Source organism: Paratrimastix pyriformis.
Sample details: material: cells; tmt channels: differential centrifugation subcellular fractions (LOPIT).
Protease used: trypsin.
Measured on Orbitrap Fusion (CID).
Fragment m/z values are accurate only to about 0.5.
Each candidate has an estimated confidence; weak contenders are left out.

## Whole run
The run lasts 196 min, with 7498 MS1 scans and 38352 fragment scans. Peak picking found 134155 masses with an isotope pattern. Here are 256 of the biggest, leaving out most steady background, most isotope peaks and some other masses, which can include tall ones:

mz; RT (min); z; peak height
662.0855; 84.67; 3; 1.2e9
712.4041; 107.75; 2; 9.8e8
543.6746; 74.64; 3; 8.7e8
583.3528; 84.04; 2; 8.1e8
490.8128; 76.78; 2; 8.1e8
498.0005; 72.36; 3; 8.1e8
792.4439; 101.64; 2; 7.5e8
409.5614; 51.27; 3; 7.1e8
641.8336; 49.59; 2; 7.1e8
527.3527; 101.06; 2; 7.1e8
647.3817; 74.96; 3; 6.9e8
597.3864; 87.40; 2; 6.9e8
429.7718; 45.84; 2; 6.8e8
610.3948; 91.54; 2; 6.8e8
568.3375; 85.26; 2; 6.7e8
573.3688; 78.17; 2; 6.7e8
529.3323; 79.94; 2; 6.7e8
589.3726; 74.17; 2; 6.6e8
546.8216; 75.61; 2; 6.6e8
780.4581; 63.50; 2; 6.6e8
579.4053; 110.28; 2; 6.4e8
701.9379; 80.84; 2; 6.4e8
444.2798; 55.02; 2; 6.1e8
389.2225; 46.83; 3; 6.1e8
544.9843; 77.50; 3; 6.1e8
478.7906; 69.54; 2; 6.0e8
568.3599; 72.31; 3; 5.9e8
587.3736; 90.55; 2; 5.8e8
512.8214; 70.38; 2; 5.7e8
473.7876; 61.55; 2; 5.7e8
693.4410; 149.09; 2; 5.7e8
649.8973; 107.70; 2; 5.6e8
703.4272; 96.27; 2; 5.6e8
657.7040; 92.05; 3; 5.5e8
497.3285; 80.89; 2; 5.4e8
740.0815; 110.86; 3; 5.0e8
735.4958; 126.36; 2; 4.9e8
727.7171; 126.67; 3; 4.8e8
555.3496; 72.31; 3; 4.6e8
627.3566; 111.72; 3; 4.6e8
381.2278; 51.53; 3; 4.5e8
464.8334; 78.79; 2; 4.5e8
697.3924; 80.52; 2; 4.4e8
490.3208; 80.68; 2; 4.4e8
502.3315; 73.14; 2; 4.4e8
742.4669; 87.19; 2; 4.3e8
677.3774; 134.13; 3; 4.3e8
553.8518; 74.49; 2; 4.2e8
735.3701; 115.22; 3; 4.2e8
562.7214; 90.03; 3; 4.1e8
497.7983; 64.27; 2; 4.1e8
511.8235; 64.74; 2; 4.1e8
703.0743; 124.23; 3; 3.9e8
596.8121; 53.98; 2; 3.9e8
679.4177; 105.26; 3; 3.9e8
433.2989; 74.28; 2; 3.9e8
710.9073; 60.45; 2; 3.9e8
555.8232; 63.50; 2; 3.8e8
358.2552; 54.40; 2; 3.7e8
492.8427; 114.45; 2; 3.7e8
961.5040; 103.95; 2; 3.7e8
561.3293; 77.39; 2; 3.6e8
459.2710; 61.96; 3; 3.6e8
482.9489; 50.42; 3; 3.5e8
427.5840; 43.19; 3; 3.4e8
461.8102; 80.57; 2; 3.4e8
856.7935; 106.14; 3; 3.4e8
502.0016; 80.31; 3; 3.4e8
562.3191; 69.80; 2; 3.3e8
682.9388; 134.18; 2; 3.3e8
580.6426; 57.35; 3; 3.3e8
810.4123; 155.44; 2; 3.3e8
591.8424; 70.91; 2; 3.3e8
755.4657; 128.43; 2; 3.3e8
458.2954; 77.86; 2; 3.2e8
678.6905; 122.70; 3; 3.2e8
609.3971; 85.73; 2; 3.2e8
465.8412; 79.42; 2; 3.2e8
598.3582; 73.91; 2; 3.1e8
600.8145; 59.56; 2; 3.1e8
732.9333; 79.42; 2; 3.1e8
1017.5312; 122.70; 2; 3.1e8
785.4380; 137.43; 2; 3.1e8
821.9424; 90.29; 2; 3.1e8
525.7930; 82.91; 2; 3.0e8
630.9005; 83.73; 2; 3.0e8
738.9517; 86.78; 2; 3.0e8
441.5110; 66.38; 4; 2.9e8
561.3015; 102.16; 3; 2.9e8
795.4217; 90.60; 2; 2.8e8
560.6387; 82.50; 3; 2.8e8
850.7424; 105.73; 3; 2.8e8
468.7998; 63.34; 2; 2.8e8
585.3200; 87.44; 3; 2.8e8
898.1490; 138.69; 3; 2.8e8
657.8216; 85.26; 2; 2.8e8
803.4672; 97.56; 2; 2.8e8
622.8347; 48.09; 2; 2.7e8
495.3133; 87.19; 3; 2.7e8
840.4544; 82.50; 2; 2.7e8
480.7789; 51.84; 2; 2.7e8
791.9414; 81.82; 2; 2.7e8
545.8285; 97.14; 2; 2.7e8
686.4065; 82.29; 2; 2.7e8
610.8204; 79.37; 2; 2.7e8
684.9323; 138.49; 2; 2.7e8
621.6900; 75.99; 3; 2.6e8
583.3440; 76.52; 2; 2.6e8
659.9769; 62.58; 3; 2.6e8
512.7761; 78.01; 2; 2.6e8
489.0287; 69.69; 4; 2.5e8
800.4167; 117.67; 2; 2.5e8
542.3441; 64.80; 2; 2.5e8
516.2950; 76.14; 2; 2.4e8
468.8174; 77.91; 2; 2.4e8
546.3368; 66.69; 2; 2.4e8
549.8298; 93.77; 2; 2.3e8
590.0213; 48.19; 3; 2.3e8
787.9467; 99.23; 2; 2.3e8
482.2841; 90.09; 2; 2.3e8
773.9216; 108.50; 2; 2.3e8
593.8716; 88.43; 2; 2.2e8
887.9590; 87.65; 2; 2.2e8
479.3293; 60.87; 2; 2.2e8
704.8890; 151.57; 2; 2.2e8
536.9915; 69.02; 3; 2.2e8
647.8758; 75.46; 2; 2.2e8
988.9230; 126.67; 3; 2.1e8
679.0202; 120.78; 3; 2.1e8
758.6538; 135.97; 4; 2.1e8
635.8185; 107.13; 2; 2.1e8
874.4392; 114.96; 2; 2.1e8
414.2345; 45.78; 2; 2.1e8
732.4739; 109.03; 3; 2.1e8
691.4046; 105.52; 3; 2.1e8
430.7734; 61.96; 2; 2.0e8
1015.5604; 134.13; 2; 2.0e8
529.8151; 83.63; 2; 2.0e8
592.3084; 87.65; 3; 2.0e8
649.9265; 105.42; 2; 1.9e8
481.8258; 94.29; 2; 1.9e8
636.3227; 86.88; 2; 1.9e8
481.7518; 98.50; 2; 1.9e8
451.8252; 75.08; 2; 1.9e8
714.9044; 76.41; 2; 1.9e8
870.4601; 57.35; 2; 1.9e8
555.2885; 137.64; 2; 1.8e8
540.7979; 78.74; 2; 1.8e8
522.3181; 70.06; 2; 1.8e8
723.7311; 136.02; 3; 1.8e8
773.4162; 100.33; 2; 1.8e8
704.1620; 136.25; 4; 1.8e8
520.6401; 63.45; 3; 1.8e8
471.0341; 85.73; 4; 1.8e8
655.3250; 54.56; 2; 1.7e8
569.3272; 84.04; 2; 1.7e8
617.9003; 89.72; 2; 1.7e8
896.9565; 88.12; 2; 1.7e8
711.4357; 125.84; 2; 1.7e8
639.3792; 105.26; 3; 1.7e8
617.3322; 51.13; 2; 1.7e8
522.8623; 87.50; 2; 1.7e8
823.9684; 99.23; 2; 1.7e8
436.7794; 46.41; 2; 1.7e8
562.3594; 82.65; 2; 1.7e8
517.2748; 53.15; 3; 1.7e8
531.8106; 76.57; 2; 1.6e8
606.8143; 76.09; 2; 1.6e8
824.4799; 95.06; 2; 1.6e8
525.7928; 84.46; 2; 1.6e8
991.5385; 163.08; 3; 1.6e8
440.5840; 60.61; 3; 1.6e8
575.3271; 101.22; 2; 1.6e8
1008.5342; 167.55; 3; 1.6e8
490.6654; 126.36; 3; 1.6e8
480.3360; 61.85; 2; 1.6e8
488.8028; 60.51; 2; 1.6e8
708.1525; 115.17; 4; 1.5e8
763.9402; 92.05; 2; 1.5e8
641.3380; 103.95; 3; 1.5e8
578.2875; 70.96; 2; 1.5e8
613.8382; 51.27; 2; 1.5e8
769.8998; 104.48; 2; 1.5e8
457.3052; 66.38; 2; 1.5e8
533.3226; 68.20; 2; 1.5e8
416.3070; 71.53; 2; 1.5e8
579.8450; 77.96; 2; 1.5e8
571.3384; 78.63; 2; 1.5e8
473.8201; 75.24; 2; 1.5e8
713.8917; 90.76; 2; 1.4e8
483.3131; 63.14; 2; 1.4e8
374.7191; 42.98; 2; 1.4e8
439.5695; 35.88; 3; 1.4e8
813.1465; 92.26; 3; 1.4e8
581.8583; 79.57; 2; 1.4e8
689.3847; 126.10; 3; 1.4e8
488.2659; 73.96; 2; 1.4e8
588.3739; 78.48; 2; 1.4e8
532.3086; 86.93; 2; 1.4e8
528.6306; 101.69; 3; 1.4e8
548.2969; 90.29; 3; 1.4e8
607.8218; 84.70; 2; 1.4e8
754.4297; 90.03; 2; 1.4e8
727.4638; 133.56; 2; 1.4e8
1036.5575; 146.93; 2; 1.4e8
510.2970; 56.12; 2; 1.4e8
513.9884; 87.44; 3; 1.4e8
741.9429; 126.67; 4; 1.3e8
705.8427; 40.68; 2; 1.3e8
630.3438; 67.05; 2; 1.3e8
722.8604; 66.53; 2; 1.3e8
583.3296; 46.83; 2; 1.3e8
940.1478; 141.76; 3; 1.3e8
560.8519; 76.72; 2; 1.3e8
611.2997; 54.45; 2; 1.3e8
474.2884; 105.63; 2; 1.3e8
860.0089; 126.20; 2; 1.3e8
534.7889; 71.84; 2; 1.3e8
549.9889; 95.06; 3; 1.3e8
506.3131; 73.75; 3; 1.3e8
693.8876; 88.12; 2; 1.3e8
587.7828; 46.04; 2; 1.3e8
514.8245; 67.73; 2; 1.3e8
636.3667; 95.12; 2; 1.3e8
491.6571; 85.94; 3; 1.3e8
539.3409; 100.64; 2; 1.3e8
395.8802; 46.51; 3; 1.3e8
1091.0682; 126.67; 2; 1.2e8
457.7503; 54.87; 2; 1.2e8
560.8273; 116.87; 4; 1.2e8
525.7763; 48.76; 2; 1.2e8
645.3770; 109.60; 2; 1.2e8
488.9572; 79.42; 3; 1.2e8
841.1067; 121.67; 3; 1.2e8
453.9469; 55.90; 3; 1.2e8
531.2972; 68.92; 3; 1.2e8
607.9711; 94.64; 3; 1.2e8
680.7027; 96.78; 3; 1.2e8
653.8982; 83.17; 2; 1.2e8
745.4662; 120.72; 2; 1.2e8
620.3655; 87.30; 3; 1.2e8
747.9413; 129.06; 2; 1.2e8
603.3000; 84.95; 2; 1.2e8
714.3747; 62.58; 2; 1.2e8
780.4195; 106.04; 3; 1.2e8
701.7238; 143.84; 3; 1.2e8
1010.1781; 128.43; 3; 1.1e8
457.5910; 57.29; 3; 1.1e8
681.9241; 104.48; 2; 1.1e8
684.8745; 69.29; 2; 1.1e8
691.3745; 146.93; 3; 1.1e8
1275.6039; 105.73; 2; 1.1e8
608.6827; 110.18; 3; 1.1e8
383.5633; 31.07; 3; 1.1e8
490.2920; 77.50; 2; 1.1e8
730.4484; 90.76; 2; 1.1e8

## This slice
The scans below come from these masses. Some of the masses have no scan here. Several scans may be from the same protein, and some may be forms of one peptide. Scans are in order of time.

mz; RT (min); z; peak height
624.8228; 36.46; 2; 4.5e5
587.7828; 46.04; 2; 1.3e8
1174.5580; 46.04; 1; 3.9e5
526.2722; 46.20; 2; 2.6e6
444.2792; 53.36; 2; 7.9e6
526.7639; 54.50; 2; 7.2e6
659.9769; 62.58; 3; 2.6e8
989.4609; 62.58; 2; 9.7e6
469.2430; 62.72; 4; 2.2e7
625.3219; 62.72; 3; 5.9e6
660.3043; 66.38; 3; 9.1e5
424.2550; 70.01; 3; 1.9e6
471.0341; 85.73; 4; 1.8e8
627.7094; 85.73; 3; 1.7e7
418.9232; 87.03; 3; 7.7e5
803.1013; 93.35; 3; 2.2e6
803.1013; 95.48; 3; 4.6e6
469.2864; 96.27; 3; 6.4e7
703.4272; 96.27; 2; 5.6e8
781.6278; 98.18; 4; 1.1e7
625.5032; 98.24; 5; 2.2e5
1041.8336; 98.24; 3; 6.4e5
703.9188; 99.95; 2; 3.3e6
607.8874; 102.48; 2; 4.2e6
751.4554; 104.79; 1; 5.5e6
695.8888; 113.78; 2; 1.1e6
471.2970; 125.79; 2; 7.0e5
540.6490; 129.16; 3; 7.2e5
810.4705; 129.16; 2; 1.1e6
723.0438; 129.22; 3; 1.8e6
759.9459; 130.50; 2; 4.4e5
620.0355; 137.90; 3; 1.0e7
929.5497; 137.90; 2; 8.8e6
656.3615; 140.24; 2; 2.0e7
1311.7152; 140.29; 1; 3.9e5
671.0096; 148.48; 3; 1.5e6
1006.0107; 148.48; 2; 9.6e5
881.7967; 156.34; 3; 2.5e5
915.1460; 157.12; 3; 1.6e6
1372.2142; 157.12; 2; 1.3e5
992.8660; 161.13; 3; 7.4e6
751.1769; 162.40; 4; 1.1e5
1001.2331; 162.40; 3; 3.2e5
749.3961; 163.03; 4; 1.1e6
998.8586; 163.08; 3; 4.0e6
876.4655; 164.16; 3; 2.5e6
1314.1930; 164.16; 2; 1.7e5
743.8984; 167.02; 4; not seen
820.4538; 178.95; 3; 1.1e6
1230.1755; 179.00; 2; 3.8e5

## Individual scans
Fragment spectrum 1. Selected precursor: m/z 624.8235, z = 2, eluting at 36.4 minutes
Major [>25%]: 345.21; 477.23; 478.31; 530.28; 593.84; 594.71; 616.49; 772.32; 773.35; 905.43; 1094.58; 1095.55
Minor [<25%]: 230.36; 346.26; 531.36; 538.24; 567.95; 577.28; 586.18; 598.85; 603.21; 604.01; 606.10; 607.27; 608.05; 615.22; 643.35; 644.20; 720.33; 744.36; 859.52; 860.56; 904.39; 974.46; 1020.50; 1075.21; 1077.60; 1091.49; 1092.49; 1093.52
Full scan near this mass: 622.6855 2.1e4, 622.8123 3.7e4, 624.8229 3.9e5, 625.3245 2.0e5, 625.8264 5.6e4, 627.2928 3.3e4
Leading candidate: [TMT6plex]-DGQIESNTR
Conf.: 0.99
What each peak is: y4 (477.23); b5 (772.32); b1 (345.21); b3 (530.28); y8 (904.39); b4 (643.35); b6 (859.52); a5 (744.36); y4-18^2 (230.36)

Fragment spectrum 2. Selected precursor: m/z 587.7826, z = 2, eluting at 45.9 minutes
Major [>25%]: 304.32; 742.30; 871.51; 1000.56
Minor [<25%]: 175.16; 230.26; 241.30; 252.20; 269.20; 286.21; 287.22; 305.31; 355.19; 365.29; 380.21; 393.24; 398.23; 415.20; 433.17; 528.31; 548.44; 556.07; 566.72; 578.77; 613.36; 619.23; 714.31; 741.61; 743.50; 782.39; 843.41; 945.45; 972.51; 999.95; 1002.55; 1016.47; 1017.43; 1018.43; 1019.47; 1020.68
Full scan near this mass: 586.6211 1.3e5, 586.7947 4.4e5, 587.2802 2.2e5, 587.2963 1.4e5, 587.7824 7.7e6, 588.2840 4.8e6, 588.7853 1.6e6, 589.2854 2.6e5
Leading candidate: [TMT6plex]-YYGEEER
Conf.: 0.99
What each peak is: b5 (871.51); y2 (304.32); b4 (742.30); b6 (1000.56); y6 (782.39); b2 (556.07); y3 (433.17); b1 (393.24); a5 (843.41); precursor-18^2 (578.77); y1 (175.16); b3 (613.36); y5 (619.23); a4 (714.31); a6 (972.51); y2-17 (287.22); a1 (365.29); y2-18 (286.21); b4 isotope (743.50); a2 (528.31); y3-18 (415.20)

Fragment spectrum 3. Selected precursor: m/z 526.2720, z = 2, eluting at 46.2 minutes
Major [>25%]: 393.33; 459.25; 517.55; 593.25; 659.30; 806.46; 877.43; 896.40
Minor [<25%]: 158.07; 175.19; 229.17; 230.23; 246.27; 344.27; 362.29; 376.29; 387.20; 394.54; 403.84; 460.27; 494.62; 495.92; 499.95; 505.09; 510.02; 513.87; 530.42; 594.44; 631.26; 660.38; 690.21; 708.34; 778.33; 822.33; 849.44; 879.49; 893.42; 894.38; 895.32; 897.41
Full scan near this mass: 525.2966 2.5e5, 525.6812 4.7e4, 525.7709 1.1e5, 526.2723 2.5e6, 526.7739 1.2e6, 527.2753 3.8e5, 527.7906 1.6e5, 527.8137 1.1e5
Leading candidate: [TMT6plex]-NDAEFAR
Conf.: 0.90
What each peak is: b2 (459.25); y5 (593.25); b4 (659.30); precursor-18^2 (517.55); y3 (393.33); b6 (877.43); b5 (806.46); y1 (175.19); a4 (631.26); y6 (708.34); b1 (344.27); y3-17 (376.29); y5 isotope (594.44); b4 isotope (660.38); y2-17 (229.17); b2 isotope (460.27); y1-17 (158.07); a5 (778.33); a6 (849.44); b3 (530.42); y6-18 (690.21); y2 (246.27)

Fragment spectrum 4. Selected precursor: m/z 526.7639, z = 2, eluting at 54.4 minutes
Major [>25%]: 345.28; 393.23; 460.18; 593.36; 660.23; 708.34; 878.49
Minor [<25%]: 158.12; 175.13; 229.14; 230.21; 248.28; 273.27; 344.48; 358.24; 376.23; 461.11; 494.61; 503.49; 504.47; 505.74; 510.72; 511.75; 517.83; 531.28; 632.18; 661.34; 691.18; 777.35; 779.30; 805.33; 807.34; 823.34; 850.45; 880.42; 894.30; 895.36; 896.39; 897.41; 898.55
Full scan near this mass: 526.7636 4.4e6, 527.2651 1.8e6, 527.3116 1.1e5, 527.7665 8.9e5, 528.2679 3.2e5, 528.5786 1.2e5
Relative to scan 3, the neutral mass is about 0.98 Da heavier. Recurring here: scan 3's y1, y3, y5 and y6.
Leading candidate: [TMT6plex]-N[Deamidated]DAEFAR
Conf.: 0.99
What each peak is: y6 (708.34); b1 (345.28); y5 (593.36); b2 (460.18); b4 (660.23); y3 (393.23); b6 (878.49); b5 (807.34); precursor-18^2 (517.83); y1 (175.13); y3-17 (376.23); b2 isotope (461.11); y2-17 (229.14); b4 isotope (661.34); a6 (850.45); y1-17 (158.12); b3 (531.28)

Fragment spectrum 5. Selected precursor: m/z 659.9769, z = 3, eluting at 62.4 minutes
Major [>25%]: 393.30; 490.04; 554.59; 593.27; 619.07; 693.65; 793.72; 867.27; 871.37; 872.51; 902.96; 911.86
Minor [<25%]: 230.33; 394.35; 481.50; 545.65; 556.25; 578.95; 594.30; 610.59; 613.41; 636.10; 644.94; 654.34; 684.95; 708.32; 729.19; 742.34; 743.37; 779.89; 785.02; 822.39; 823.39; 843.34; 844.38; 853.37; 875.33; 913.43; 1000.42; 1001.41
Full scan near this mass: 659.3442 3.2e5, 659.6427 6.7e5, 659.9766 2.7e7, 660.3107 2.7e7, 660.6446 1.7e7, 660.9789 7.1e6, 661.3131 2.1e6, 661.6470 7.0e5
Compared with scan 2, the neutral mass is about 803.36 Da heavier. The peaks in common include scan 2's b2, b3, b4, b5 and b6.
Leading candidate: [TMT6plex]-YYGEEERNDAEFAR
Conf.: 0.99
What each peak is: y9^2 (554.59); b9^2 (693.65); y13^2 or b11^2 (793.72); y5 (593.27); b5 (871.37); y10^2 (619.07); b12^2 (867.27); b5 isotope (872.51); y8^2 (490.04); y3 or b1 (393.30); b4 (742.34); y5 isotope (594.30); b4 isotope (743.37); b10^2 (729.19); b7^2 (578.95); y7 (822.39); b6 (1000.42); b5-18 (853.37); b2 (556.25); b6 isotope (1001.41); b3 (613.41); y6 (708.32); a5 (843.34)

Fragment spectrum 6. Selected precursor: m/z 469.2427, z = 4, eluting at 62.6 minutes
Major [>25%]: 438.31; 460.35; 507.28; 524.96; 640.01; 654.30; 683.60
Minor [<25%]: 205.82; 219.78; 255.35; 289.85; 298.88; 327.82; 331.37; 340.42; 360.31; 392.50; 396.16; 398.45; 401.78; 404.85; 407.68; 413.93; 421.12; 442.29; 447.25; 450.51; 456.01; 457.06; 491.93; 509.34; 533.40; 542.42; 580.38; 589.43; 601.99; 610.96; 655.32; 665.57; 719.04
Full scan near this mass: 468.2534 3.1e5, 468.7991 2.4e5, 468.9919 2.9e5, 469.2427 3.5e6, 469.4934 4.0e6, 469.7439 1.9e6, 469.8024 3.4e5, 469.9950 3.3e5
Leading candidate: [TMT6plex]-AHASTEGVTHFFQGR
Conf.: 0.99
What each peak is: y9^2 (524.96); y11^2 (640.01); y12^2 (683.60); b2 (438.31); y5 (654.30); y4 (507.28); y10^2 (589.43); b4^2 (298.88); y6^2 (396.16); b2^2 (219.78); b9-18^2 (533.40); b3^2 (255.35); b9^2 (542.42); b7^2 (442.29); b6^2 (413.93); y13^2 (719.04); y5 isotope (655.32); y3 (360.31); b10-18^2 (601.99); y8^3 (331.37); y12^3 (456.01); b10^2 (610.96); b8^2 (491.93); y5^2 (327.82); b3 (509.34)

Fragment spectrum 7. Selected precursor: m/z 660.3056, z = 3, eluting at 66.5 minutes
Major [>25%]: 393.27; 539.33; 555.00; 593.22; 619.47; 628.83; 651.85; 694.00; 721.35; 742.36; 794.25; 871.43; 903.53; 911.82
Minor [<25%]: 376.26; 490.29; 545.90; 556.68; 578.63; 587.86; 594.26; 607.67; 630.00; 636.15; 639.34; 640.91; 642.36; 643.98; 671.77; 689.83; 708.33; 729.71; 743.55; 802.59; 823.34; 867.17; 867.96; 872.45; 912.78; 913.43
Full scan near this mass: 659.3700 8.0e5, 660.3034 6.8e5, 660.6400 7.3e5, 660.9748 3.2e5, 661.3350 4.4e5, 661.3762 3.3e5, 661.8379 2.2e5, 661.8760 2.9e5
Compared with scan 5, this peptide measures about 0.99 Da heavier. Recurring here: that scan's b4, b5, b9^2, y5, y6, y8^2, y9^2 and y10^2.
Leading candidate: [TMT6plex]-YYGEEERN[Deamidated]DAEFAR
Conf.: 0.99
What each peak is: y9^2 (555.00); y13^2 or b11^2 (794.25); b9^2 (694.00); b5 (871.43); y10^2 (619.47); y5 (593.22); b4 (742.36); y3 or b1 (393.27); y8^2 (490.29); b5 isotope (872.45); y3-17 (376.26); y7 (823.34); y6 (708.33); b4 isotope (743.55)

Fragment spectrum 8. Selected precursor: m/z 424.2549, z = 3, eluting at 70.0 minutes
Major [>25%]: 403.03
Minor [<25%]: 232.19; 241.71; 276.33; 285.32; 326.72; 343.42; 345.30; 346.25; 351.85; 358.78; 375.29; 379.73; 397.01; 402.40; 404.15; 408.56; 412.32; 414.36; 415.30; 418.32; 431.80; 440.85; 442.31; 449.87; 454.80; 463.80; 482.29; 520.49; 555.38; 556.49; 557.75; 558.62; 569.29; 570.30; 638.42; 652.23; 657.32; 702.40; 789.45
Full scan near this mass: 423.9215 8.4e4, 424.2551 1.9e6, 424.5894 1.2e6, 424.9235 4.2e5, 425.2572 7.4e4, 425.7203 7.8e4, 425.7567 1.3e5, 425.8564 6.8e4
Leading candidate: [TMT6plex]-LVLM[Oxidation]SHLGR
Conf.: 0.99
What each peak is: precursor-18^3 (418.32); y3 (345.30); b3 (555.38); y5 (569.29); b2 (442.31); y4 (482.29); b6^2 (463.80); y2 (232.19); y4^2 (241.71); y5^2 (285.32); y7^2 (415.30); y6^2 (358.78); b4^2 (351.85); b3 isotope (556.49); y5 isotope (570.30)

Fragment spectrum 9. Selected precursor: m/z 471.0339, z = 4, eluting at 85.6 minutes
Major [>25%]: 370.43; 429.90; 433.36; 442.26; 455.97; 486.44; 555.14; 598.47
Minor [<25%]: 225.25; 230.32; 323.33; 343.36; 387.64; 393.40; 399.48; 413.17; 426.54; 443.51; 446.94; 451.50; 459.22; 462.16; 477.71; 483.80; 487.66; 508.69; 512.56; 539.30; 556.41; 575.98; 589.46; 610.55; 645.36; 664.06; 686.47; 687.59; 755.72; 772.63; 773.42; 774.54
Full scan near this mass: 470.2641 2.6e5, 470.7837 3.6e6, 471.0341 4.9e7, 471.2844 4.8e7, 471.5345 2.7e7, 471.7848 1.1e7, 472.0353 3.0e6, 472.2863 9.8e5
Leading candidate: [TMT6plex]-LVLMSHLGRPDGK[TMT6plex]
Conf.: 0.99
What each peak is: y7^2 (486.44); y6^2 (429.90); y8^2 (555.14); y9^2 (598.47); y8^3 (370.43); b2 (442.26); y2 (433.36); b6^2 (455.97); y9^3 (399.48); b11^3 (483.80); b4 (686.47); b5 (773.42); b6-18^2 (446.94); y9-18^2 (589.46); b7^2 (512.56); y10^2 (664.06); b5 isotope (774.54); y4 (645.36); b4 isotope (687.59); b1 (343.36); y4^2 (323.33)

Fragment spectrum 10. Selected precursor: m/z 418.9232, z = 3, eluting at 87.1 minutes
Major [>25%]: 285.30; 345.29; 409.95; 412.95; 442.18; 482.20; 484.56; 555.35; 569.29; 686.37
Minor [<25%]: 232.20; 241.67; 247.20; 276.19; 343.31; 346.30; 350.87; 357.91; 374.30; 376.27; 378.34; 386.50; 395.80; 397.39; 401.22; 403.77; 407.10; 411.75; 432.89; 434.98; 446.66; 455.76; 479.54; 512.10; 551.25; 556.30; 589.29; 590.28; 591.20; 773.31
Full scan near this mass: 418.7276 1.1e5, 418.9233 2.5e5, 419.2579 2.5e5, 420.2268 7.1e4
Relative to scan 8, the neutral mass is about 16.00 Da lighter. The peaks in common include scan 8's b2, b3, y2, y3, y4, y4^2, y5 and y5^2. Moved by the same mass, divided by the ion's charge: that scan's b6^2 to 455.76, y6^2 to 350.87, y7^2 to 407.10.
Leading candidate: [TMT6plex]-LVLMSHLGR
Conf.: 0.99
What each peak is: b3 (555.35); precursor-18^3 (412.95); y5 (569.29); b2 (442.18); y3 (345.29); y5^2 (285.30); y4 (482.20); b4 (686.37); y2 (232.20); y4^2 (241.67); b6^2 (455.76); y6^2 (350.87); b5 (773.31); y7^2 (407.10); b5-18^2 (378.34); b1 (343.31); b3 isotope (556.30)

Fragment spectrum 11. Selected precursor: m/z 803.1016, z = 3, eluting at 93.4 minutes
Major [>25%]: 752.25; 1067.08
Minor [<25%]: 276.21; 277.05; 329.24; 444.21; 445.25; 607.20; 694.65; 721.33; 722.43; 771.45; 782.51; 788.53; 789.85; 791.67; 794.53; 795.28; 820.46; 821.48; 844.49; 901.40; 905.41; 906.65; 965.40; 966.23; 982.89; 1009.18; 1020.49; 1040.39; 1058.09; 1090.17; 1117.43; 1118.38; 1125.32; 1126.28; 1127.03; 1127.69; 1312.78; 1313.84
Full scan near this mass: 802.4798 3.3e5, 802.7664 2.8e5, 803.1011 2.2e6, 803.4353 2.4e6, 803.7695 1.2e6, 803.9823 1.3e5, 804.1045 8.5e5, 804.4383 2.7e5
Leading candidate: [TMT6plex]-VDYNVPLK[TMT6plex]DGQIESN[Deamidated]TR
Conf.: 0.95
What each peak is: b9^2 (752.25); y2 (276.21); y15^2 (982.89); y8 (905.41); y12^2 (794.53); b2 (444.21); b10-18^2 (771.45); b4 (721.33); b5 (820.46); b8^2 (694.65); b2 isotope (445.25); y5 (607.20); b1 (329.24); b4 isotope (722.43); y9 (1020.49)

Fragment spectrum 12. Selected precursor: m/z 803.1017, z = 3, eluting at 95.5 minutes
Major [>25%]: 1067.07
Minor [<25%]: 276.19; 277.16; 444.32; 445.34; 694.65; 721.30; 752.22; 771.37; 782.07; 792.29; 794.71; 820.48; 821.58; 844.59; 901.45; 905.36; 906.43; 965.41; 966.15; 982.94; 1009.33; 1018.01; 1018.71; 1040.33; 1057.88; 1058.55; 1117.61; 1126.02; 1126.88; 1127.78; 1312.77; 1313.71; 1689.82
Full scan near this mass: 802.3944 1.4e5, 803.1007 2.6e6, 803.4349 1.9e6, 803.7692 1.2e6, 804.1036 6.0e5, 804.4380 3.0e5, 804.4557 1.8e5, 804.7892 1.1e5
The same precursor as scan 11, but 2 min later. Recurring here: scan 11's b4, b5, b8^2, b9^2, y2, y8, y12^2 and y15^2.
Leading candidate: [TMT6plex]-VDYNVPLK[TMT6plex]DGQIESN[Deamidated]TR
Conf.: 0.80
Could also be: [TMT6plex]-VDYNVPLK[TMT6plex]DGQ[Deamidated]IESNTR - 0.15
The fragments leave the site open.
What each peak is under the best match: b9^2 (752.22); y2 (276.19); y15^2 (982.94); b2 (444.32); y8 (905.36); b5 (820.48); b10-18^2 (771.37); b4 (721.30); b8^2 (694.65); y12^2 (794.71); y8 isotope (906.43); b5 isotope (821.58); b2 isotope (445.34)

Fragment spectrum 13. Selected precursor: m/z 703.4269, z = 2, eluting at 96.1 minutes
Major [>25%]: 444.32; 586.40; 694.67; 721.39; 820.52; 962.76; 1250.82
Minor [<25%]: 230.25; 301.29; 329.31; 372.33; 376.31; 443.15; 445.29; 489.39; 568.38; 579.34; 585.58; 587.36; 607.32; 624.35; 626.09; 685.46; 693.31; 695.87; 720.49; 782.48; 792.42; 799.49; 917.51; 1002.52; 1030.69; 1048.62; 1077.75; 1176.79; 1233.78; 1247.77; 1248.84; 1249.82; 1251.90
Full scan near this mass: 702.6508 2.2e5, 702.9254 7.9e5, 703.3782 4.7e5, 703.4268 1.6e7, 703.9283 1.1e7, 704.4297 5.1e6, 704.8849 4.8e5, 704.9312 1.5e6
Relative to scan 11, this peptide measures about 1001.44 Da lighter. Recurring here: that scan's b1, b2, b4 and b5.
Leading candidate: [TMT6plex]-VDYNVPLK[TMT6plex]
Conf.: 0.99
What each peak is: y3 (586.40); b5 (820.52); b2 (444.32); y6 (962.76); b4 (721.39); precursor-18^2 (694.67); y7 (1077.75); y1 (376.31); a5 (792.42); y4 (685.46); y5 (799.49); b7 (1030.69); b3 (607.32); b1 (329.31); y3 isotope (587.36); a1 (301.29); b6 (917.51); a4 (693.31); y2 (489.39); b2 isotope (445.29); a3 (579.34); y5-17 (782.48); y3-18 (568.38)

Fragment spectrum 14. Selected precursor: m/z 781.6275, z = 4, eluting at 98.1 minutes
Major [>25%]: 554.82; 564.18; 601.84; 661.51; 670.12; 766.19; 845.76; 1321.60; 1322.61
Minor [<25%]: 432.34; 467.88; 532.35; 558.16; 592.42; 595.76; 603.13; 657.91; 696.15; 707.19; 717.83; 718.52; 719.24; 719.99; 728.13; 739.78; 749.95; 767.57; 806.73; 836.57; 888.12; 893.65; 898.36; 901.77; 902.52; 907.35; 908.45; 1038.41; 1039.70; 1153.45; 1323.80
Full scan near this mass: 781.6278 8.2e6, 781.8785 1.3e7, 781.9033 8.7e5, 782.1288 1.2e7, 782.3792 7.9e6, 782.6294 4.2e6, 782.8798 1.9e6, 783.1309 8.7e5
Leading candidate: [TMT6plex]-RVPGPVVEC[Carbamidomethyl]DVDHIPADMEAC[Carbamidomethyl]DIGSR
Conf.: 0.90
What each peak is: b13^3 (564.18); b14^3 (601.84); y12 (1321.60); b13^2 (845.76); b10^2 (670.12); y12^2 (661.51); y12 isotope (1322.61); b14^2 (901.77); b17^3 (696.15); b22^3 (898.36); y4 (432.34); y6 (707.19); y9 (1038.41); b8^2 (532.35); b13-18^2 (836.57); y13^2 (717.83); y10 (1153.45); b7^2 (467.88); y8 (907.35); b5-18 (718.52)

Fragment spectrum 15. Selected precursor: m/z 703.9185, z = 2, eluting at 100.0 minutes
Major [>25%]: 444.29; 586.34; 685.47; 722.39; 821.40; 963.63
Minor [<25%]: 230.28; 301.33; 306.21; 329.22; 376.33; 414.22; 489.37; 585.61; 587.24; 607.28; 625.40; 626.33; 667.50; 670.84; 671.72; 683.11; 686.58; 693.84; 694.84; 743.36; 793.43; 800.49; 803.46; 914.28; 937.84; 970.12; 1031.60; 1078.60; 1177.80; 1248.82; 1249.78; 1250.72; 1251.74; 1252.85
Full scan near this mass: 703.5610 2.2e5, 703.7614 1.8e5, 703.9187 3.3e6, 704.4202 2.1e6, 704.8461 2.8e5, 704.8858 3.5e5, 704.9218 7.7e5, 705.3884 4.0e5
Relative to scan 13, this peptide measures about 0.98 Da heavier. Recurring here: that scan's b1, b2, b3, y1, y2, y3 and y4.
Leading candidate: [TMT6plex]-VDYN[Deamidated]VPLK[TMT6plex]
Conf.: 0.99
What each peak is: b4 (722.39); y4 (685.47); y3 (586.34); b2 (444.29); b5 (821.40); y6 (963.63); b5-18 (803.46); y7 (1078.60); y1 (376.33); precursor-18^2 (694.84); b7 (1031.60); b1 (329.22); y5 (800.49); b3 (607.28); y4 isotope (686.58); a1 (301.33); y3 isotope (587.24); y2 (489.37); y4-18 (667.50); a5 (793.43)

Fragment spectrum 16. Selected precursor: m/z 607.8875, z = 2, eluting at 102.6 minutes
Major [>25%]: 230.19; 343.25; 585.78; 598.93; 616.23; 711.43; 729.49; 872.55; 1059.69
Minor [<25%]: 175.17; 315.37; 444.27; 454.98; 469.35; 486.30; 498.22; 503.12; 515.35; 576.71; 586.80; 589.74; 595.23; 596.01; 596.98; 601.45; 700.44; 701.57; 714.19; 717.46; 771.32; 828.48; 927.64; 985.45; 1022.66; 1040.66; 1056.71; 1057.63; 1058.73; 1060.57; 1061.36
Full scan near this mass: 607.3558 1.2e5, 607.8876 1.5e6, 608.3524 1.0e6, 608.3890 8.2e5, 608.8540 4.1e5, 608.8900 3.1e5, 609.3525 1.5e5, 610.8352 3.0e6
Leading candidate: [TMT6plex]-ITATLPTLR
Conf.: 0.99
What each peak is: y8 (872.55); precursor-18^2 (598.93); b5 (729.49); b1 (343.25); b5-18 (711.43); y4-17 (469.35); y6 (700.44); a1 (315.37); y4 (486.30); b2 (444.27); y7 (771.32); b7 (927.64); b8 (1040.66); b3 (515.35); b8-18 (1022.66); y1 (175.17)

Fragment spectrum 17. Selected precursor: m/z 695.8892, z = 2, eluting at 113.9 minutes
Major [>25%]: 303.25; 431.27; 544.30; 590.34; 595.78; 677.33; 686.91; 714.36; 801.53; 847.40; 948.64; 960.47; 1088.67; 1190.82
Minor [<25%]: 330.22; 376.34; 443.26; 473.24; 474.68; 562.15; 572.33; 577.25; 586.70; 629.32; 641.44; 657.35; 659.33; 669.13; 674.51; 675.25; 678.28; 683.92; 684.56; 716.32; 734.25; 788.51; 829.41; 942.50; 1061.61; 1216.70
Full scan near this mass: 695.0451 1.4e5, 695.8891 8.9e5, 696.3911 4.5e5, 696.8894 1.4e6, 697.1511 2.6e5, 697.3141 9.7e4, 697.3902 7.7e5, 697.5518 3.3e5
Leading candidate: TVELFSGIIQGAR
Conf.: 0.99
What each peak is: y8 (801.53); y5 (544.30); y9 (948.64); y7 (714.36); precursor-18^2 (686.91); y4 (431.27); y11^2 (595.78); y3 (303.25); b6 (677.33); b10 (1088.67); b8 (847.40); b9 (960.47); b5 (590.34); y11 (1190.82); b8-18 (829.41); b5-18 (572.33); y10 (1061.61); y6 (657.35); b3 (330.22); b4 (443.26); b12 (1216.70); b6-18 (659.33); b9-18 (942.50); b7-18 (716.32); b6 isotope (678.28); b7 (734.25); y11-18^2 (586.70); y9^2 (474.68); a5 (562.15)

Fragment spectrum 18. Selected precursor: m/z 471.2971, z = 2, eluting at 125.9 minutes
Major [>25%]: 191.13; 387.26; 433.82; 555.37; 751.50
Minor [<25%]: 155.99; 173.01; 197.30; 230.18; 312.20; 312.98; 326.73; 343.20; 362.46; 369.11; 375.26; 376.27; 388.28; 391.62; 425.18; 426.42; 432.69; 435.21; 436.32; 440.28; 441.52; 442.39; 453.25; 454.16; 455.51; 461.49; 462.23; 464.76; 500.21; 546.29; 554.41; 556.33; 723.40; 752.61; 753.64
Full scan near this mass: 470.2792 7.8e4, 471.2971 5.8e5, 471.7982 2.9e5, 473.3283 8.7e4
Leading candidate: [TMT6plex]-IVLPVDG
Conf.: 0.95
What each peak is: b5 (751.50); b3 (555.37); y2 (191.13); y4 (387.26); precursor-18^2 (462.23); b2 (442.39); y2-18 (173.01); b5 isotope (752.61); y5 (500.21); b3 isotope (556.33); y4 isotope (388.28); y4-18 (369.11)

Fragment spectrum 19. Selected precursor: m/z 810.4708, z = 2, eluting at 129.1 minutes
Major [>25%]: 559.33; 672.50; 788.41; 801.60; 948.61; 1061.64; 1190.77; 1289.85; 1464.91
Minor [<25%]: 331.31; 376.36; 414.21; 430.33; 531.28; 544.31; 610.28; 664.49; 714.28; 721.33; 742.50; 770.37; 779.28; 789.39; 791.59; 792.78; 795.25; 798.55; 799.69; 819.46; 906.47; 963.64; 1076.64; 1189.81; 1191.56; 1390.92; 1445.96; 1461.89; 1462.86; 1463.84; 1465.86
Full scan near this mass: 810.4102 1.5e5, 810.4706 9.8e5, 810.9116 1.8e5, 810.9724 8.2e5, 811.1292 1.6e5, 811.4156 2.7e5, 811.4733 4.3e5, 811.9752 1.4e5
Against scan 17, this peptide measures about 229.16 Da heavier. The peaks in common include that scan's y5, y9, y10 and y11. Moved by the same mass: scan 17's b3 to 559.33, b4 to 672.50, b5 to 819.46, b6 to 906.47, b7 to 963.64.
Leading candidate: [TMT6plex]-TVELFSGIIQGAR
Conf.: 0.99
What each peak is: b3 (559.33); y10 (1061.64); y9 (948.61); b4 (672.50); y12 (1289.85); y11 (1190.77); b1 (331.31); b8 (1076.64); b7 (963.64); b9 (1189.81); b5 (819.46); b6 (906.47); b2 (430.33); b12 (1445.96); a5 (791.59); y5 (544.31); y4-17 (414.21)

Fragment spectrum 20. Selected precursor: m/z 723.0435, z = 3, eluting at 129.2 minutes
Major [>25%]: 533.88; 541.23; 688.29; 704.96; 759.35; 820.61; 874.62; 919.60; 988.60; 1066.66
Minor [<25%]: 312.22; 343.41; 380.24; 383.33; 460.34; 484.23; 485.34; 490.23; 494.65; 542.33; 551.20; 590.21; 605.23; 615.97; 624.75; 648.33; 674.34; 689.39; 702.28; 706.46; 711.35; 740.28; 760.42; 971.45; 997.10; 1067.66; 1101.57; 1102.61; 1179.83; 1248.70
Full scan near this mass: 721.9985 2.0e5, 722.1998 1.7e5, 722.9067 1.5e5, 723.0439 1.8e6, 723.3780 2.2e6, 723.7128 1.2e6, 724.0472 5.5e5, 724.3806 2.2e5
Leading candidate: [TMT6plex]-LAAYGDVFINDAFGTAHR
Conf.: 0.99
What each peak is: b7 (919.60); y9 (988.60); b6 (820.61); b8 (1066.66); y5 (541.23); y6 (688.29); b11^2 (704.96); b8^2 (533.88); y8 (874.62); y7 (759.35); y10 (1101.57); b7^2 (460.34); b3 (485.34); b17^2 (997.10); y11^2 (624.75); y10^2 (551.20); b9 (1179.83); y12^2 (674.34); b8 isotope (1067.66); b12^2 (740.28); y4 (484.23); y10 isotope (1102.61); y11 (1248.70); b4 (648.33); y3 (383.33); y5 isotope (542.33); b9^2 (590.21); b1 (343.41); y9^2 (494.65); y9-17 (971.45); y7^2 (380.24); y2 (312.22); y11-18^2 (615.97); y6 isotope (689.39)

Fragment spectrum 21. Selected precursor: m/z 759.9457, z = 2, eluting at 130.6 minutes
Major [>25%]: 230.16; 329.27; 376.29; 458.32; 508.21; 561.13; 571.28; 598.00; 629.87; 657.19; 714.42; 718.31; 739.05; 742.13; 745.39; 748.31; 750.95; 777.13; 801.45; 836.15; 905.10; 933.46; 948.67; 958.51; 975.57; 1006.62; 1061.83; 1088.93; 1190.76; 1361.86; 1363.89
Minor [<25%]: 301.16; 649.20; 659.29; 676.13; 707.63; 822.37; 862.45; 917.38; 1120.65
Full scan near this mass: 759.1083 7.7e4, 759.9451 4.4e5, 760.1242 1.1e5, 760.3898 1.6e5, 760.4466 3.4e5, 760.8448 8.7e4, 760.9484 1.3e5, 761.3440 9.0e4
Compared with scan 19, this peptide measures about 101.05 Da lighter. Recurring here: that scan's y9, y10 and y11. Shifted by that mass: scan 19's b2 to 329.27 (b1 here), b3 to 458.32 (b2 here), b4 to 571.28 (b3 here), b5 to 718.31 (b4 here), b7 to 862.45 (b6 here).
Leading candidate: [TMT6plex]-VELFSGIIQGAR
Conf.: 0.99
What each peak is: y11 (1190.76); b2 (458.32); y10 (1061.83); precursor-18^2 (750.95); y9 (948.67); b7 (975.57); y8 (801.45); y6 (657.19); b3 (571.28); b4 (718.31); y7 (714.42); b1 (329.27); b6 (862.45); a1 (301.16)

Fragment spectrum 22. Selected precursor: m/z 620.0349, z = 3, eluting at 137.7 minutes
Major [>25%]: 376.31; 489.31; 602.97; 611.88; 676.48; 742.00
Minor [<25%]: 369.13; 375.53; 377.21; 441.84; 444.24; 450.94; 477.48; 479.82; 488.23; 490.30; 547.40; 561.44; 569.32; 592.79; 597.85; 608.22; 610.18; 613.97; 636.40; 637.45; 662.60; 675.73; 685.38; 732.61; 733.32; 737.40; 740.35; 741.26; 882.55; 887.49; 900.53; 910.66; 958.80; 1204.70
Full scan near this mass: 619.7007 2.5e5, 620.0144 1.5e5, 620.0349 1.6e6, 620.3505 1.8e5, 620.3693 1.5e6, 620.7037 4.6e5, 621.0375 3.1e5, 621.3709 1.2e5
Leading candidate: [TMT6plex]-LLIGGGM[Oxidation]AYTFLK[TMT6plex]
Conf.: 0.99
What each peak is: b11-18^2 (676.48); y2 (489.31); y1 (376.31); b12^2 (742.00); b10-18^2 (602.97); b10^2 (611.88); b11^2 (685.38); b9^2 (561.44); y3 (636.40); y4 (737.40); b8^2 (479.82); precursor-18^3 (613.97); b7^2 (444.24); y2 isotope (490.30); y1 isotope (377.21); b6 (740.35); b7 (887.49); y5^2 (450.94); y5 (900.53); y5-18 (882.55); b3 (569.32); y3 isotope (637.45); b10-18 (1204.70)

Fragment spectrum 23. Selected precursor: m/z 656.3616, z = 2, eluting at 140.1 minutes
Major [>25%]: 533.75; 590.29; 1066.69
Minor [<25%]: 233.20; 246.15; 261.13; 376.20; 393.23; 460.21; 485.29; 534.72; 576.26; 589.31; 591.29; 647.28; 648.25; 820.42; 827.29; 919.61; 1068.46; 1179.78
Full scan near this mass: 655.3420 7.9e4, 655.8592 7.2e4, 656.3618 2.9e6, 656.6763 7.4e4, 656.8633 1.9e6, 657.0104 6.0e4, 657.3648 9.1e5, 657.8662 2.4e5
Against scan 20, the neutral mass is about 855.40 Da lighter. The peaks in common include scan 20's b3, b4, b6, b7, b8 and b9. Shifted by that mass: that scan's y10 to 246.15 (y2 here), y11 to 393.23 (y3 here).
Leading candidate: [TMT6plex]-LAAYGDVFIN
Conf.: 0.99
What each peak is: y5-17 (590.29); b8 (1066.69); b7 (919.61); y5-17 isotope (591.29); y3 (393.23); b9 (1179.78); y2 (246.15); b6 (820.42); b4 (648.25); b3 (485.29); y5-18 (589.31); y3-17 (376.20)

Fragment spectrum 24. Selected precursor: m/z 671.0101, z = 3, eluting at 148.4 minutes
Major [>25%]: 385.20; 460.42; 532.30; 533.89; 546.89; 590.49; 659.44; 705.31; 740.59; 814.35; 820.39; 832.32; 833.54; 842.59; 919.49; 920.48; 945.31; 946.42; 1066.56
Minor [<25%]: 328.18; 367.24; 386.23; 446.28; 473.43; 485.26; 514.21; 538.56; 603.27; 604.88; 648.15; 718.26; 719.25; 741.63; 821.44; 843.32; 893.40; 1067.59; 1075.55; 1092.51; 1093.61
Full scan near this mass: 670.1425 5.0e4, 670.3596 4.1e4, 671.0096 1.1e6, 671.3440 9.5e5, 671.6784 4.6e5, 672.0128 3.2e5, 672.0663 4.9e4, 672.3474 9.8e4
Against scan 20, this peptide measures about 156.10 Da lighter. Shared peaks include that scan's b3, b6, b7, b7^2, b8, b8^2, b9^2 and b12^2. Shifted by that mass: that scan's y4 to 328.18 (y3 here), y5 to 385.20 (y4 here), y6 to 532.30 (y5 here), y7 to 603.27 (y6 here), y8 to 718.26 (y7 here).
Leading candidate: [TMT6plex]-LAAYGDVFINDAFGTAH
Conf.: 0.99
What each peak is: b13^2 (814.35); b8^2 (533.89); b12^2 (740.59); b9^2 (590.49); b7 (919.49); y8 (832.32); b7^2 (460.42); b6 (820.39); y4 (385.20); y10^2 (546.89); b7 isotope (920.48); y5 (532.30); b8 (1066.56); b5 or b11^2 (705.31); y9 (945.31); b14^2 (842.59); b8 isotope (1067.59); y7 (718.26); y10 (1092.51); b6 isotope (821.44); y9^2 (473.43); y6 (603.27); b15^2 (893.40); y3 (328.18); y4-18 (367.24); b3 (485.26); y5-18 (514.21); y10-17 (1075.55)

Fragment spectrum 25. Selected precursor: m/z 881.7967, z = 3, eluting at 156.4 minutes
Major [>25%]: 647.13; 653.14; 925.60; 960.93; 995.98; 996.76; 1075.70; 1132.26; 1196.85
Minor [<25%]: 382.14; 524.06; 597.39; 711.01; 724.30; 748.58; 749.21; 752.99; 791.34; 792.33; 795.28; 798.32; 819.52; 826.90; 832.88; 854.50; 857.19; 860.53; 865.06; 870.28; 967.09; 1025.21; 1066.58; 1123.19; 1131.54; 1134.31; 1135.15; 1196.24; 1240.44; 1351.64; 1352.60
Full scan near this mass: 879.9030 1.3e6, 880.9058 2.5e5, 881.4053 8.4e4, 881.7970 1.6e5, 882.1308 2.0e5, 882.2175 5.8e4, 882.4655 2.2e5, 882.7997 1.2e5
Leading candidate: [TMT6plex]-LLPGVTVHFVPDC[Carbamidomethyl]LAAAGTIESM[Oxidation]
Conf.: 0.90
What each peak is: b10^2 (647.13); b16^2 (960.93); b17^2 (995.98); y6 (653.14); b21^2 (1196.24); b20^2 (1131.54); y8 (795.28); y7 (724.30); b9^2 (597.39); y13 (1351.64); b8^2 (524.06); b12^2 (752.99); y3 (382.14); b13^2 (832.88)

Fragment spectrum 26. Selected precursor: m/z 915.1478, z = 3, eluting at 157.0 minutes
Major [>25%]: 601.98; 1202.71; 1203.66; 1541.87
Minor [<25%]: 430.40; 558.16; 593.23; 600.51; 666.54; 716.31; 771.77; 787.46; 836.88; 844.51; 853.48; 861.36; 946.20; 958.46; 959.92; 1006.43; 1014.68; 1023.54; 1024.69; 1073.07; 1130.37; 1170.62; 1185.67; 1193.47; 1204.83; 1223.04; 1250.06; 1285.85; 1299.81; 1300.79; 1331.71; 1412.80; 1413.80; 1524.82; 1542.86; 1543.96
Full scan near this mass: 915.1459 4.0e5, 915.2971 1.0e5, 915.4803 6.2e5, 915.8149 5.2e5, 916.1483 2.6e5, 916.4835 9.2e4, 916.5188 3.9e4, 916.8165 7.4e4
Leading candidate: TVVWNGPVGIFEIEPFNQGTQAIAR
Conf.: 0.99
What each peak is: y11^2 (601.98); y11 (1202.71); y11 isotope (1203.66); b14 (1541.87); y7 (716.31); b14 isotope (1542.86); y12^2 (666.54); y15^2 (861.36); b10 (1023.54); b22^2 (1193.47); b12 isotope (1300.79); b23^2 (1250.06); b18^2 (1014.68); b12 (1299.81); y8 (844.51); b14^2 (771.77); y9 (958.46); b8 (853.48); y12 (1331.71); y22^2 (1223.04); b11 (1170.62); y17^2 (946.20); b14-17 (1524.82); y14^2 (787.46); b13 (1412.80); b10 isotope (1024.69); y4 (430.40); y11-17 (1185.67)

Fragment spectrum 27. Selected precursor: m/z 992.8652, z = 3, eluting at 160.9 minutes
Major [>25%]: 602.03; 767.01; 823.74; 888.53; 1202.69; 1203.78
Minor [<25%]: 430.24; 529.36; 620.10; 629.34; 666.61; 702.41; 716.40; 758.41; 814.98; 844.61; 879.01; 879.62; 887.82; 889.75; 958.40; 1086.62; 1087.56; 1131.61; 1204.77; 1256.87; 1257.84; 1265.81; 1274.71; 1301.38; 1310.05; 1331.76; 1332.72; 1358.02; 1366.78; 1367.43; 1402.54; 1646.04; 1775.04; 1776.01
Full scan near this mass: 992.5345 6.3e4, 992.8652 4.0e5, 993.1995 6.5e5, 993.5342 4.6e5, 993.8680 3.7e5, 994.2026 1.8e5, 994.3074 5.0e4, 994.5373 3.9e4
Leading candidate: [TMT6plex]-TVVW[Trp->Kynurenin]NGPVGIFEIEPFNQGTQAIAR
Conf.: 0.30
Could also be: something unlisted - 0.70
What each peak is: y11 (1202.69); y11 isotope (1203.78); y11^2 (602.03); b12^2 (767.01); b13^2 (823.74); b3 (529.36); b10 (1256.87); y12 (1331.76); b14 (1775.04); b14^2 (887.82); y7 (716.40); y12 isotope (1332.72); y9 (958.40); b12-18^2 or b12-17^2 (758.41); b8 (1086.62); y4 or b2 (430.24); b10 isotope (1257.84); b11^2 or b4-17 (702.41); b14 isotope (1776.01); b8 isotope (1087.56); b22^2 (1310.05); y8 (844.61); b14-18^2 (879.01); b13 (1646.04); y12^2 (666.61); b23-17^2 (1358.02)

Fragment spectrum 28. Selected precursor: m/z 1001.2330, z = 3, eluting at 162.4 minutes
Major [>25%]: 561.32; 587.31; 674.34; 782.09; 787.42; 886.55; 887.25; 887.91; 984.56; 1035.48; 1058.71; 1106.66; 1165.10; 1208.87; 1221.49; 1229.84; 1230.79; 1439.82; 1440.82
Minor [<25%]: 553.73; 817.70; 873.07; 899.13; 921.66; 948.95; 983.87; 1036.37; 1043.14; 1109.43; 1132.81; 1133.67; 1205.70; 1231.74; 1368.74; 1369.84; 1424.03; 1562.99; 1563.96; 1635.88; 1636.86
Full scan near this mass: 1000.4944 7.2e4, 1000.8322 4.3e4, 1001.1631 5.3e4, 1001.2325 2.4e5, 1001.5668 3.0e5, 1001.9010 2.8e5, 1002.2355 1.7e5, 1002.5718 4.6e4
Leading candidate: [TMT6plex]-ELDYLGDAVYAPVHPFVVILGGAK[TMT6plex]
Conf.: 0.99
What each peak is: y10 (1229.84); y10 isotope (1230.79); y7 (886.55); y4 (561.32); b19^2 (1165.10); y5 (674.34); b14^2 (887.25); b3 (587.31); b11 (1439.82); b20^2 (1221.49); y13^2 (782.09); b7 (1035.48); b17^2 (1058.71); y17^2 (984.56); y6 (787.42); b8 (1106.66); y13 (1562.99); b9 (1205.70); y14^2 (817.70); b10 (1368.74); b13 (1635.88); b10 isotope (1369.84); y13 isotope (1563.96); b13 isotope (1636.86); b7 isotope (1036.37); y9 (1132.81); y16^2 (948.95); y15^2 (899.13)

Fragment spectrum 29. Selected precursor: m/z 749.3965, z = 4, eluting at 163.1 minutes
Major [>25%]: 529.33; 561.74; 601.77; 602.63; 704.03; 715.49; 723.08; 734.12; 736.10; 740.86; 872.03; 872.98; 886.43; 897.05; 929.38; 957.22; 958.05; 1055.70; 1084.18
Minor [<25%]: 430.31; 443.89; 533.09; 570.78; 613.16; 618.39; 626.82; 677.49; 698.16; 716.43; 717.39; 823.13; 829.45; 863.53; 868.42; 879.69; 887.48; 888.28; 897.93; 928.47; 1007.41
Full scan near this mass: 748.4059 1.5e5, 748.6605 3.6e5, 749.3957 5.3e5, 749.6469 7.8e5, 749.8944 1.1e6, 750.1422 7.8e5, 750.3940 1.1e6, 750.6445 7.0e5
Compared with scan 26, the neutral mass is about 251.14 Da heavier. Recurring here: scan 26's y7 and y11^2. Moved by the same mass, divided by the ion's charge: that scan's b14^2 to 897.05.
Leading candidate: [TMT6plex]-TVVWNGPVGIFEIEPFNQGTQAIAR plus a sodium ion in place of a proton (+21.982 Da), site not determined
Conf.: 0.90
What each peak is: y17^2 (957.22); b3 (529.33); y15^2 (872.03); y13^2 (734.12); b6 (886.43); y11^2 (601.77); b14^2 (897.05); b4 (715.49); b6^2 (443.89); b5 (829.45); b6 isotope (887.48); b2 or y4 (430.31); y7 (716.43); y16^2 (928.47); y12^2 (677.49); b6-18 (868.42)

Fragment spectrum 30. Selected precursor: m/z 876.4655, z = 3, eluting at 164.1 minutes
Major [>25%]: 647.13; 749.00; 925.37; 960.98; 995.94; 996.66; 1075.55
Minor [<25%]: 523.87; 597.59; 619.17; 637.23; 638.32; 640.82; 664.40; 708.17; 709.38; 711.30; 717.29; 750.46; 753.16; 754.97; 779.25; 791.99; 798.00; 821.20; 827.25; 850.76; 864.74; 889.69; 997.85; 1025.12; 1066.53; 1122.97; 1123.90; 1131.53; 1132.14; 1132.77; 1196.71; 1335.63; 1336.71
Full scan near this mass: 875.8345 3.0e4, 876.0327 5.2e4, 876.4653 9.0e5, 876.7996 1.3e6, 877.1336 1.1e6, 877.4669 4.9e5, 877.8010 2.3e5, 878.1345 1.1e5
Against scan 25, this peptide measures about 15.99 Da lighter. The peaks in common include that scan's b8^2, b9^2, b10^2, b12^2, b16^2, b17^2 and b20^2. Moved by the same mass: scan 25's y6 to 637.23, y7 to 708.17, y8 to 779.25, y13 to 1335.63.
Leading candidate: [TMT6plex]-LLPGVTVHFVPDC[Carbamidomethyl]LAAAGTIESM
Conf.: 0.99
What each peak is: b10^2 (647.13); b16^2 (960.98); b15^2 (925.37); b17^2 (995.94); b19^2 (1075.55); y7 (708.17); y13 (1335.63); y13 isotope (1336.71); b9^2 (597.59); y6 (637.23); y8 (779.25); b20^2 (1131.53); y6 isotope (638.32); b8^2 (523.87); b14^2 (889.69); y6-18 (619.17); y16-18^2 (850.76); b12^2 (753.16)

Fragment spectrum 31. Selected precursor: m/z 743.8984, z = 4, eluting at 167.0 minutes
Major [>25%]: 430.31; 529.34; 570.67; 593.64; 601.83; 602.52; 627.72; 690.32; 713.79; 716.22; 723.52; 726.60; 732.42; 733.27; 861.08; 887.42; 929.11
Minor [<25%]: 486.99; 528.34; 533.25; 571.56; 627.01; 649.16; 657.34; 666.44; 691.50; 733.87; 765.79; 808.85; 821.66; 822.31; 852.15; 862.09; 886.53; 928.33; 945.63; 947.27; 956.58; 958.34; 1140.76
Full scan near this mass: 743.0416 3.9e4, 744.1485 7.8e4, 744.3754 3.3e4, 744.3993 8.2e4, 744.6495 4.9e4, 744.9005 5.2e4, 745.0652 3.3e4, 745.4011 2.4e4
Relative to scan 26, this peptide measures about 229.14 Da heavier. The peaks in common include that scan's y7, y11^2, y12^2 and y15^2.
Leading candidate: [TMT6plex]-TVVWNGPVGIFEIEPFNQGTQAIAR
Conf.: 0.90
What each peak is: y15^2 (861.08); y11^2 (601.83); y7 (716.22); b3 (529.34); y4 or b2 (430.31); b13^2 (821.66); y12^2 (666.44); y12-18^2 (657.34); b10^2 (627.01); b6 (886.53)

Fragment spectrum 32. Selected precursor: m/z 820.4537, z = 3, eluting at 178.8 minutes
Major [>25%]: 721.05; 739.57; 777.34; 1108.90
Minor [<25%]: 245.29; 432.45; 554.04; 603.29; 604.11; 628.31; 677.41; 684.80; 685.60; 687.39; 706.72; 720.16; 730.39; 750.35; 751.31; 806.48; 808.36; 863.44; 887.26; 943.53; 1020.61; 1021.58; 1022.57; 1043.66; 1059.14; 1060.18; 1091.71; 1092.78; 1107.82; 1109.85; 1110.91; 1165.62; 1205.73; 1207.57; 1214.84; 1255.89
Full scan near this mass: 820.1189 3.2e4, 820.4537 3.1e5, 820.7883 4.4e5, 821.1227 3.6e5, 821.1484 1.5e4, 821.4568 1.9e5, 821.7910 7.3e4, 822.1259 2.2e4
Against scan 28, this peptide measures about 542.34 Da lighter. Shared peaks include scan 28's b9 and b14^2. Moved by the same mass, divided by the ion's charge: scan 28's y6 to 245.29 (y2 here), y10 to 687.39 (y6 here), y13 to 1020.61 (y9 here), y16^2 to 677.41 (y12^2 here).
Leading candidate: [TMT6plex]-ELDYLGDAVYAPVHPFVVIL
Conf.: 0.90
What each peak is: b8^2 (554.04); b11^2 (720.16); b10^2 (684.80); y9 (1020.61); b9^2 (603.29); y2 (245.29); b14^2 (887.26); b5 (863.44); y12^2 (677.41); y10 (1091.71); y6 (687.39); y7-18 (806.48); b4 (750.35); b9 (1205.73)

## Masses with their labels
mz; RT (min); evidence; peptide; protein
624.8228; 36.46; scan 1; [TMT6plex]-DGQIESNTR; PGK
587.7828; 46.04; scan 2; [TMT6plex]-YYGEEER; PGK
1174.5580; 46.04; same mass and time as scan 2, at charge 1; [TMT6plex]-YYGEEER; PGK
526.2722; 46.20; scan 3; [TMT6plex]-NDAEFAR; PGK
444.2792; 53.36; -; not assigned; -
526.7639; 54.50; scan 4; [TMT6plex]-N[Deamidated]DAEFAR; PGK
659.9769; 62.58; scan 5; [TMT6plex]-YYGEEERNDAEFAR; PGK
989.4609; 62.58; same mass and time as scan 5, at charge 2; [TMT6plex]-YYGEEERNDAEFAR; PGK
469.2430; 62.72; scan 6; [TMT6plex]-AHASTEGVTHFFQGR; PGK
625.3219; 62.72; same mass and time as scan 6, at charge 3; [TMT6plex]-AHASTEGVTHFFQGR; PGK
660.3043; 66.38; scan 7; [TMT6plex]-YYGEEERN[Deamidated]DAEFAR; PGK
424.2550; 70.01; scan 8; [TMT6plex]-LVLM[Oxidation]SHLGR; PGK
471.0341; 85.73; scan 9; [TMT6plex]-LVLMSHLGRPDGK[TMT6plex]; PGK
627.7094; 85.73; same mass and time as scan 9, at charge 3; [TMT6plex]-LVLMSHLGRPDGK[TMT6plex]; PGK
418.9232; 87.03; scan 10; [TMT6plex]-LVLMSHLGR; PGK
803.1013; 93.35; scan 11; [TMT6plex]-VDYNVPLK[TMT6plex]DGQIESN[Deamidated]TR; PGK
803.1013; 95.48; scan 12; [TMT6plex]-VDYNVPLK[TMT6plex]DGQIESN[Deamidated]TR (site uncertain); PGK
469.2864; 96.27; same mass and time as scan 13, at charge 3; [TMT6plex]-VDYNVPLK[TMT6plex]; PGK
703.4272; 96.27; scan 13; [TMT6plex]-VDYNVPLK[TMT6plex]; PGK
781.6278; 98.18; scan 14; [TMT6plex]-RVPGPVVEC[Carbamidomethyl]DVDHIPADMEAC[Carbamidomethyl]DIGSR; PGK
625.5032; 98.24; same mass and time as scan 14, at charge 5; [TMT6plex]-RVPGPVVEC[Carbamidomethyl]DVDHIPADMEAC[Carbamidomethyl]DIGSR; PGK
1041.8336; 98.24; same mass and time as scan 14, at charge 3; [TMT6plex]-RVPGPVVEC[Carbamidomethyl]DVDHIPADMEAC[Carbamidomethyl]DIGSR; PGK
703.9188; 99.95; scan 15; [TMT6plex]-VDYN[Deamidated]VPLK[TMT6plex]; PGK
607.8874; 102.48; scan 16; [TMT6plex]-ITATLPTLR; PGK
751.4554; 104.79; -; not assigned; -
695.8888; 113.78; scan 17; TVELFSGIIQGAR; PGK
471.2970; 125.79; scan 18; [TMT6plex]-IVLPVDG; PGK
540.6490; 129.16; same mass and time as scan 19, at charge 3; [TMT6plex]-TVELFSGIIQGAR; PGK
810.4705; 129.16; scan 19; [TMT6plex]-TVELFSGIIQGAR; PGK
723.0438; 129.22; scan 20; [TMT6plex]-LAAYGDVFINDAFGTAHR; PGK
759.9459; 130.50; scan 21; [TMT6plex]-VELFSGIIQGAR; PGK
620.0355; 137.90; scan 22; [TMT6plex]-LLIGGGM[Oxidation]AYTFLK[TMT6plex]; PGK
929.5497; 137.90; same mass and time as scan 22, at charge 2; [TMT6plex]-LLIGGGM[Oxidation]AYTFLK[TMT6plex]; PGK
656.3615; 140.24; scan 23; [TMT6plex]-LAAYGDVFIN; PGK
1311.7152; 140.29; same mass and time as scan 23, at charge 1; [TMT6plex]-LAAYGDVFIN; PGK
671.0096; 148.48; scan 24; [TMT6plex]-LAAYGDVFINDAFGTAH; PGK
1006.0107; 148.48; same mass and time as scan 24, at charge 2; [TMT6plex]-LAAYGDVFINDAFGTAH; PGK
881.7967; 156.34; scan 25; [TMT6plex]-LLPGVTVHFVPDC[Carbamidomethyl]LAAAGTIESM[Oxidation]; PGK
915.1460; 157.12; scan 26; TVVWNGPVGIFEIEPFNQGTQAIAR; PGK
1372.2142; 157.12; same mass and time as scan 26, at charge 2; TVVWNGPVGIFEIEPFNQGTQAIAR; PGK
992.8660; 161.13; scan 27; [TMT6plex]-TVVW[Trp->Kynurenin]NGPVGIFEIEPFNQGTQAIAR (only a guess); PGK, if the peptide is right
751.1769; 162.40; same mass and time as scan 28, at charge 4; [TMT6plex]-ELDYLGDAVYAPVHPFVVILGGAK[TMT6plex]; PGK
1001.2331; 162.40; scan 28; [TMT6plex]-ELDYLGDAVYAPVHPFVVILGGAK[TMT6plex]; PGK
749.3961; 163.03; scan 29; [TMT6plex]-TVVWNGPVGIFEIEPFNQGTQAIAR + a sodium ion in place of a proton (+21.982 Da) (site open); PGK
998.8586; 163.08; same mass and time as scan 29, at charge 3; [TMT6plex]-TVVWNGPVGIFEIEPFNQGTQAIAR with a sodium ion in place of a proton (+21.982 Da); the site is not settled; PGK
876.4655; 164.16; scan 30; [TMT6plex]-LLPGVTVHFVPDC[Carbamidomethyl]LAAAGTIESM; PGK
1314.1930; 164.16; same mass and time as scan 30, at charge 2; [TMT6plex]-LLPGVTVHFVPDC[Carbamidomethyl]LAAAGTIESM; PGK
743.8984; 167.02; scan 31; [TMT6plex]-TVVWNGPVGIFEIEPFNQGTQAIAR; PGK
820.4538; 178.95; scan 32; [TMT6plex]-ELDYLGDAVYAPVHPFVVIL; PGK
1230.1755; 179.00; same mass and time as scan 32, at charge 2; [TMT6plex]-ELDYLGDAVYAPVHPFVVIL; PGK

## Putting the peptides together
- Scans 1, 2, 3, 4, 5, 6, 7, 8, 9, 10, 11, 12, 13, 14, 15, 16, 17, 18, 19, 20, 21, 22, 23, 24, 25, 26, 28, 29, 30, 31 and 32: 22 peptides of Phosphoglycerate kinase (PGK, A0SNX2). These scans cover residues 20-45, 55-67, 84-106, 119-132, 134-166, 176-199, 217-229, 259-265 and 277-340 of its 401 residues. Scan 27 may belong here too.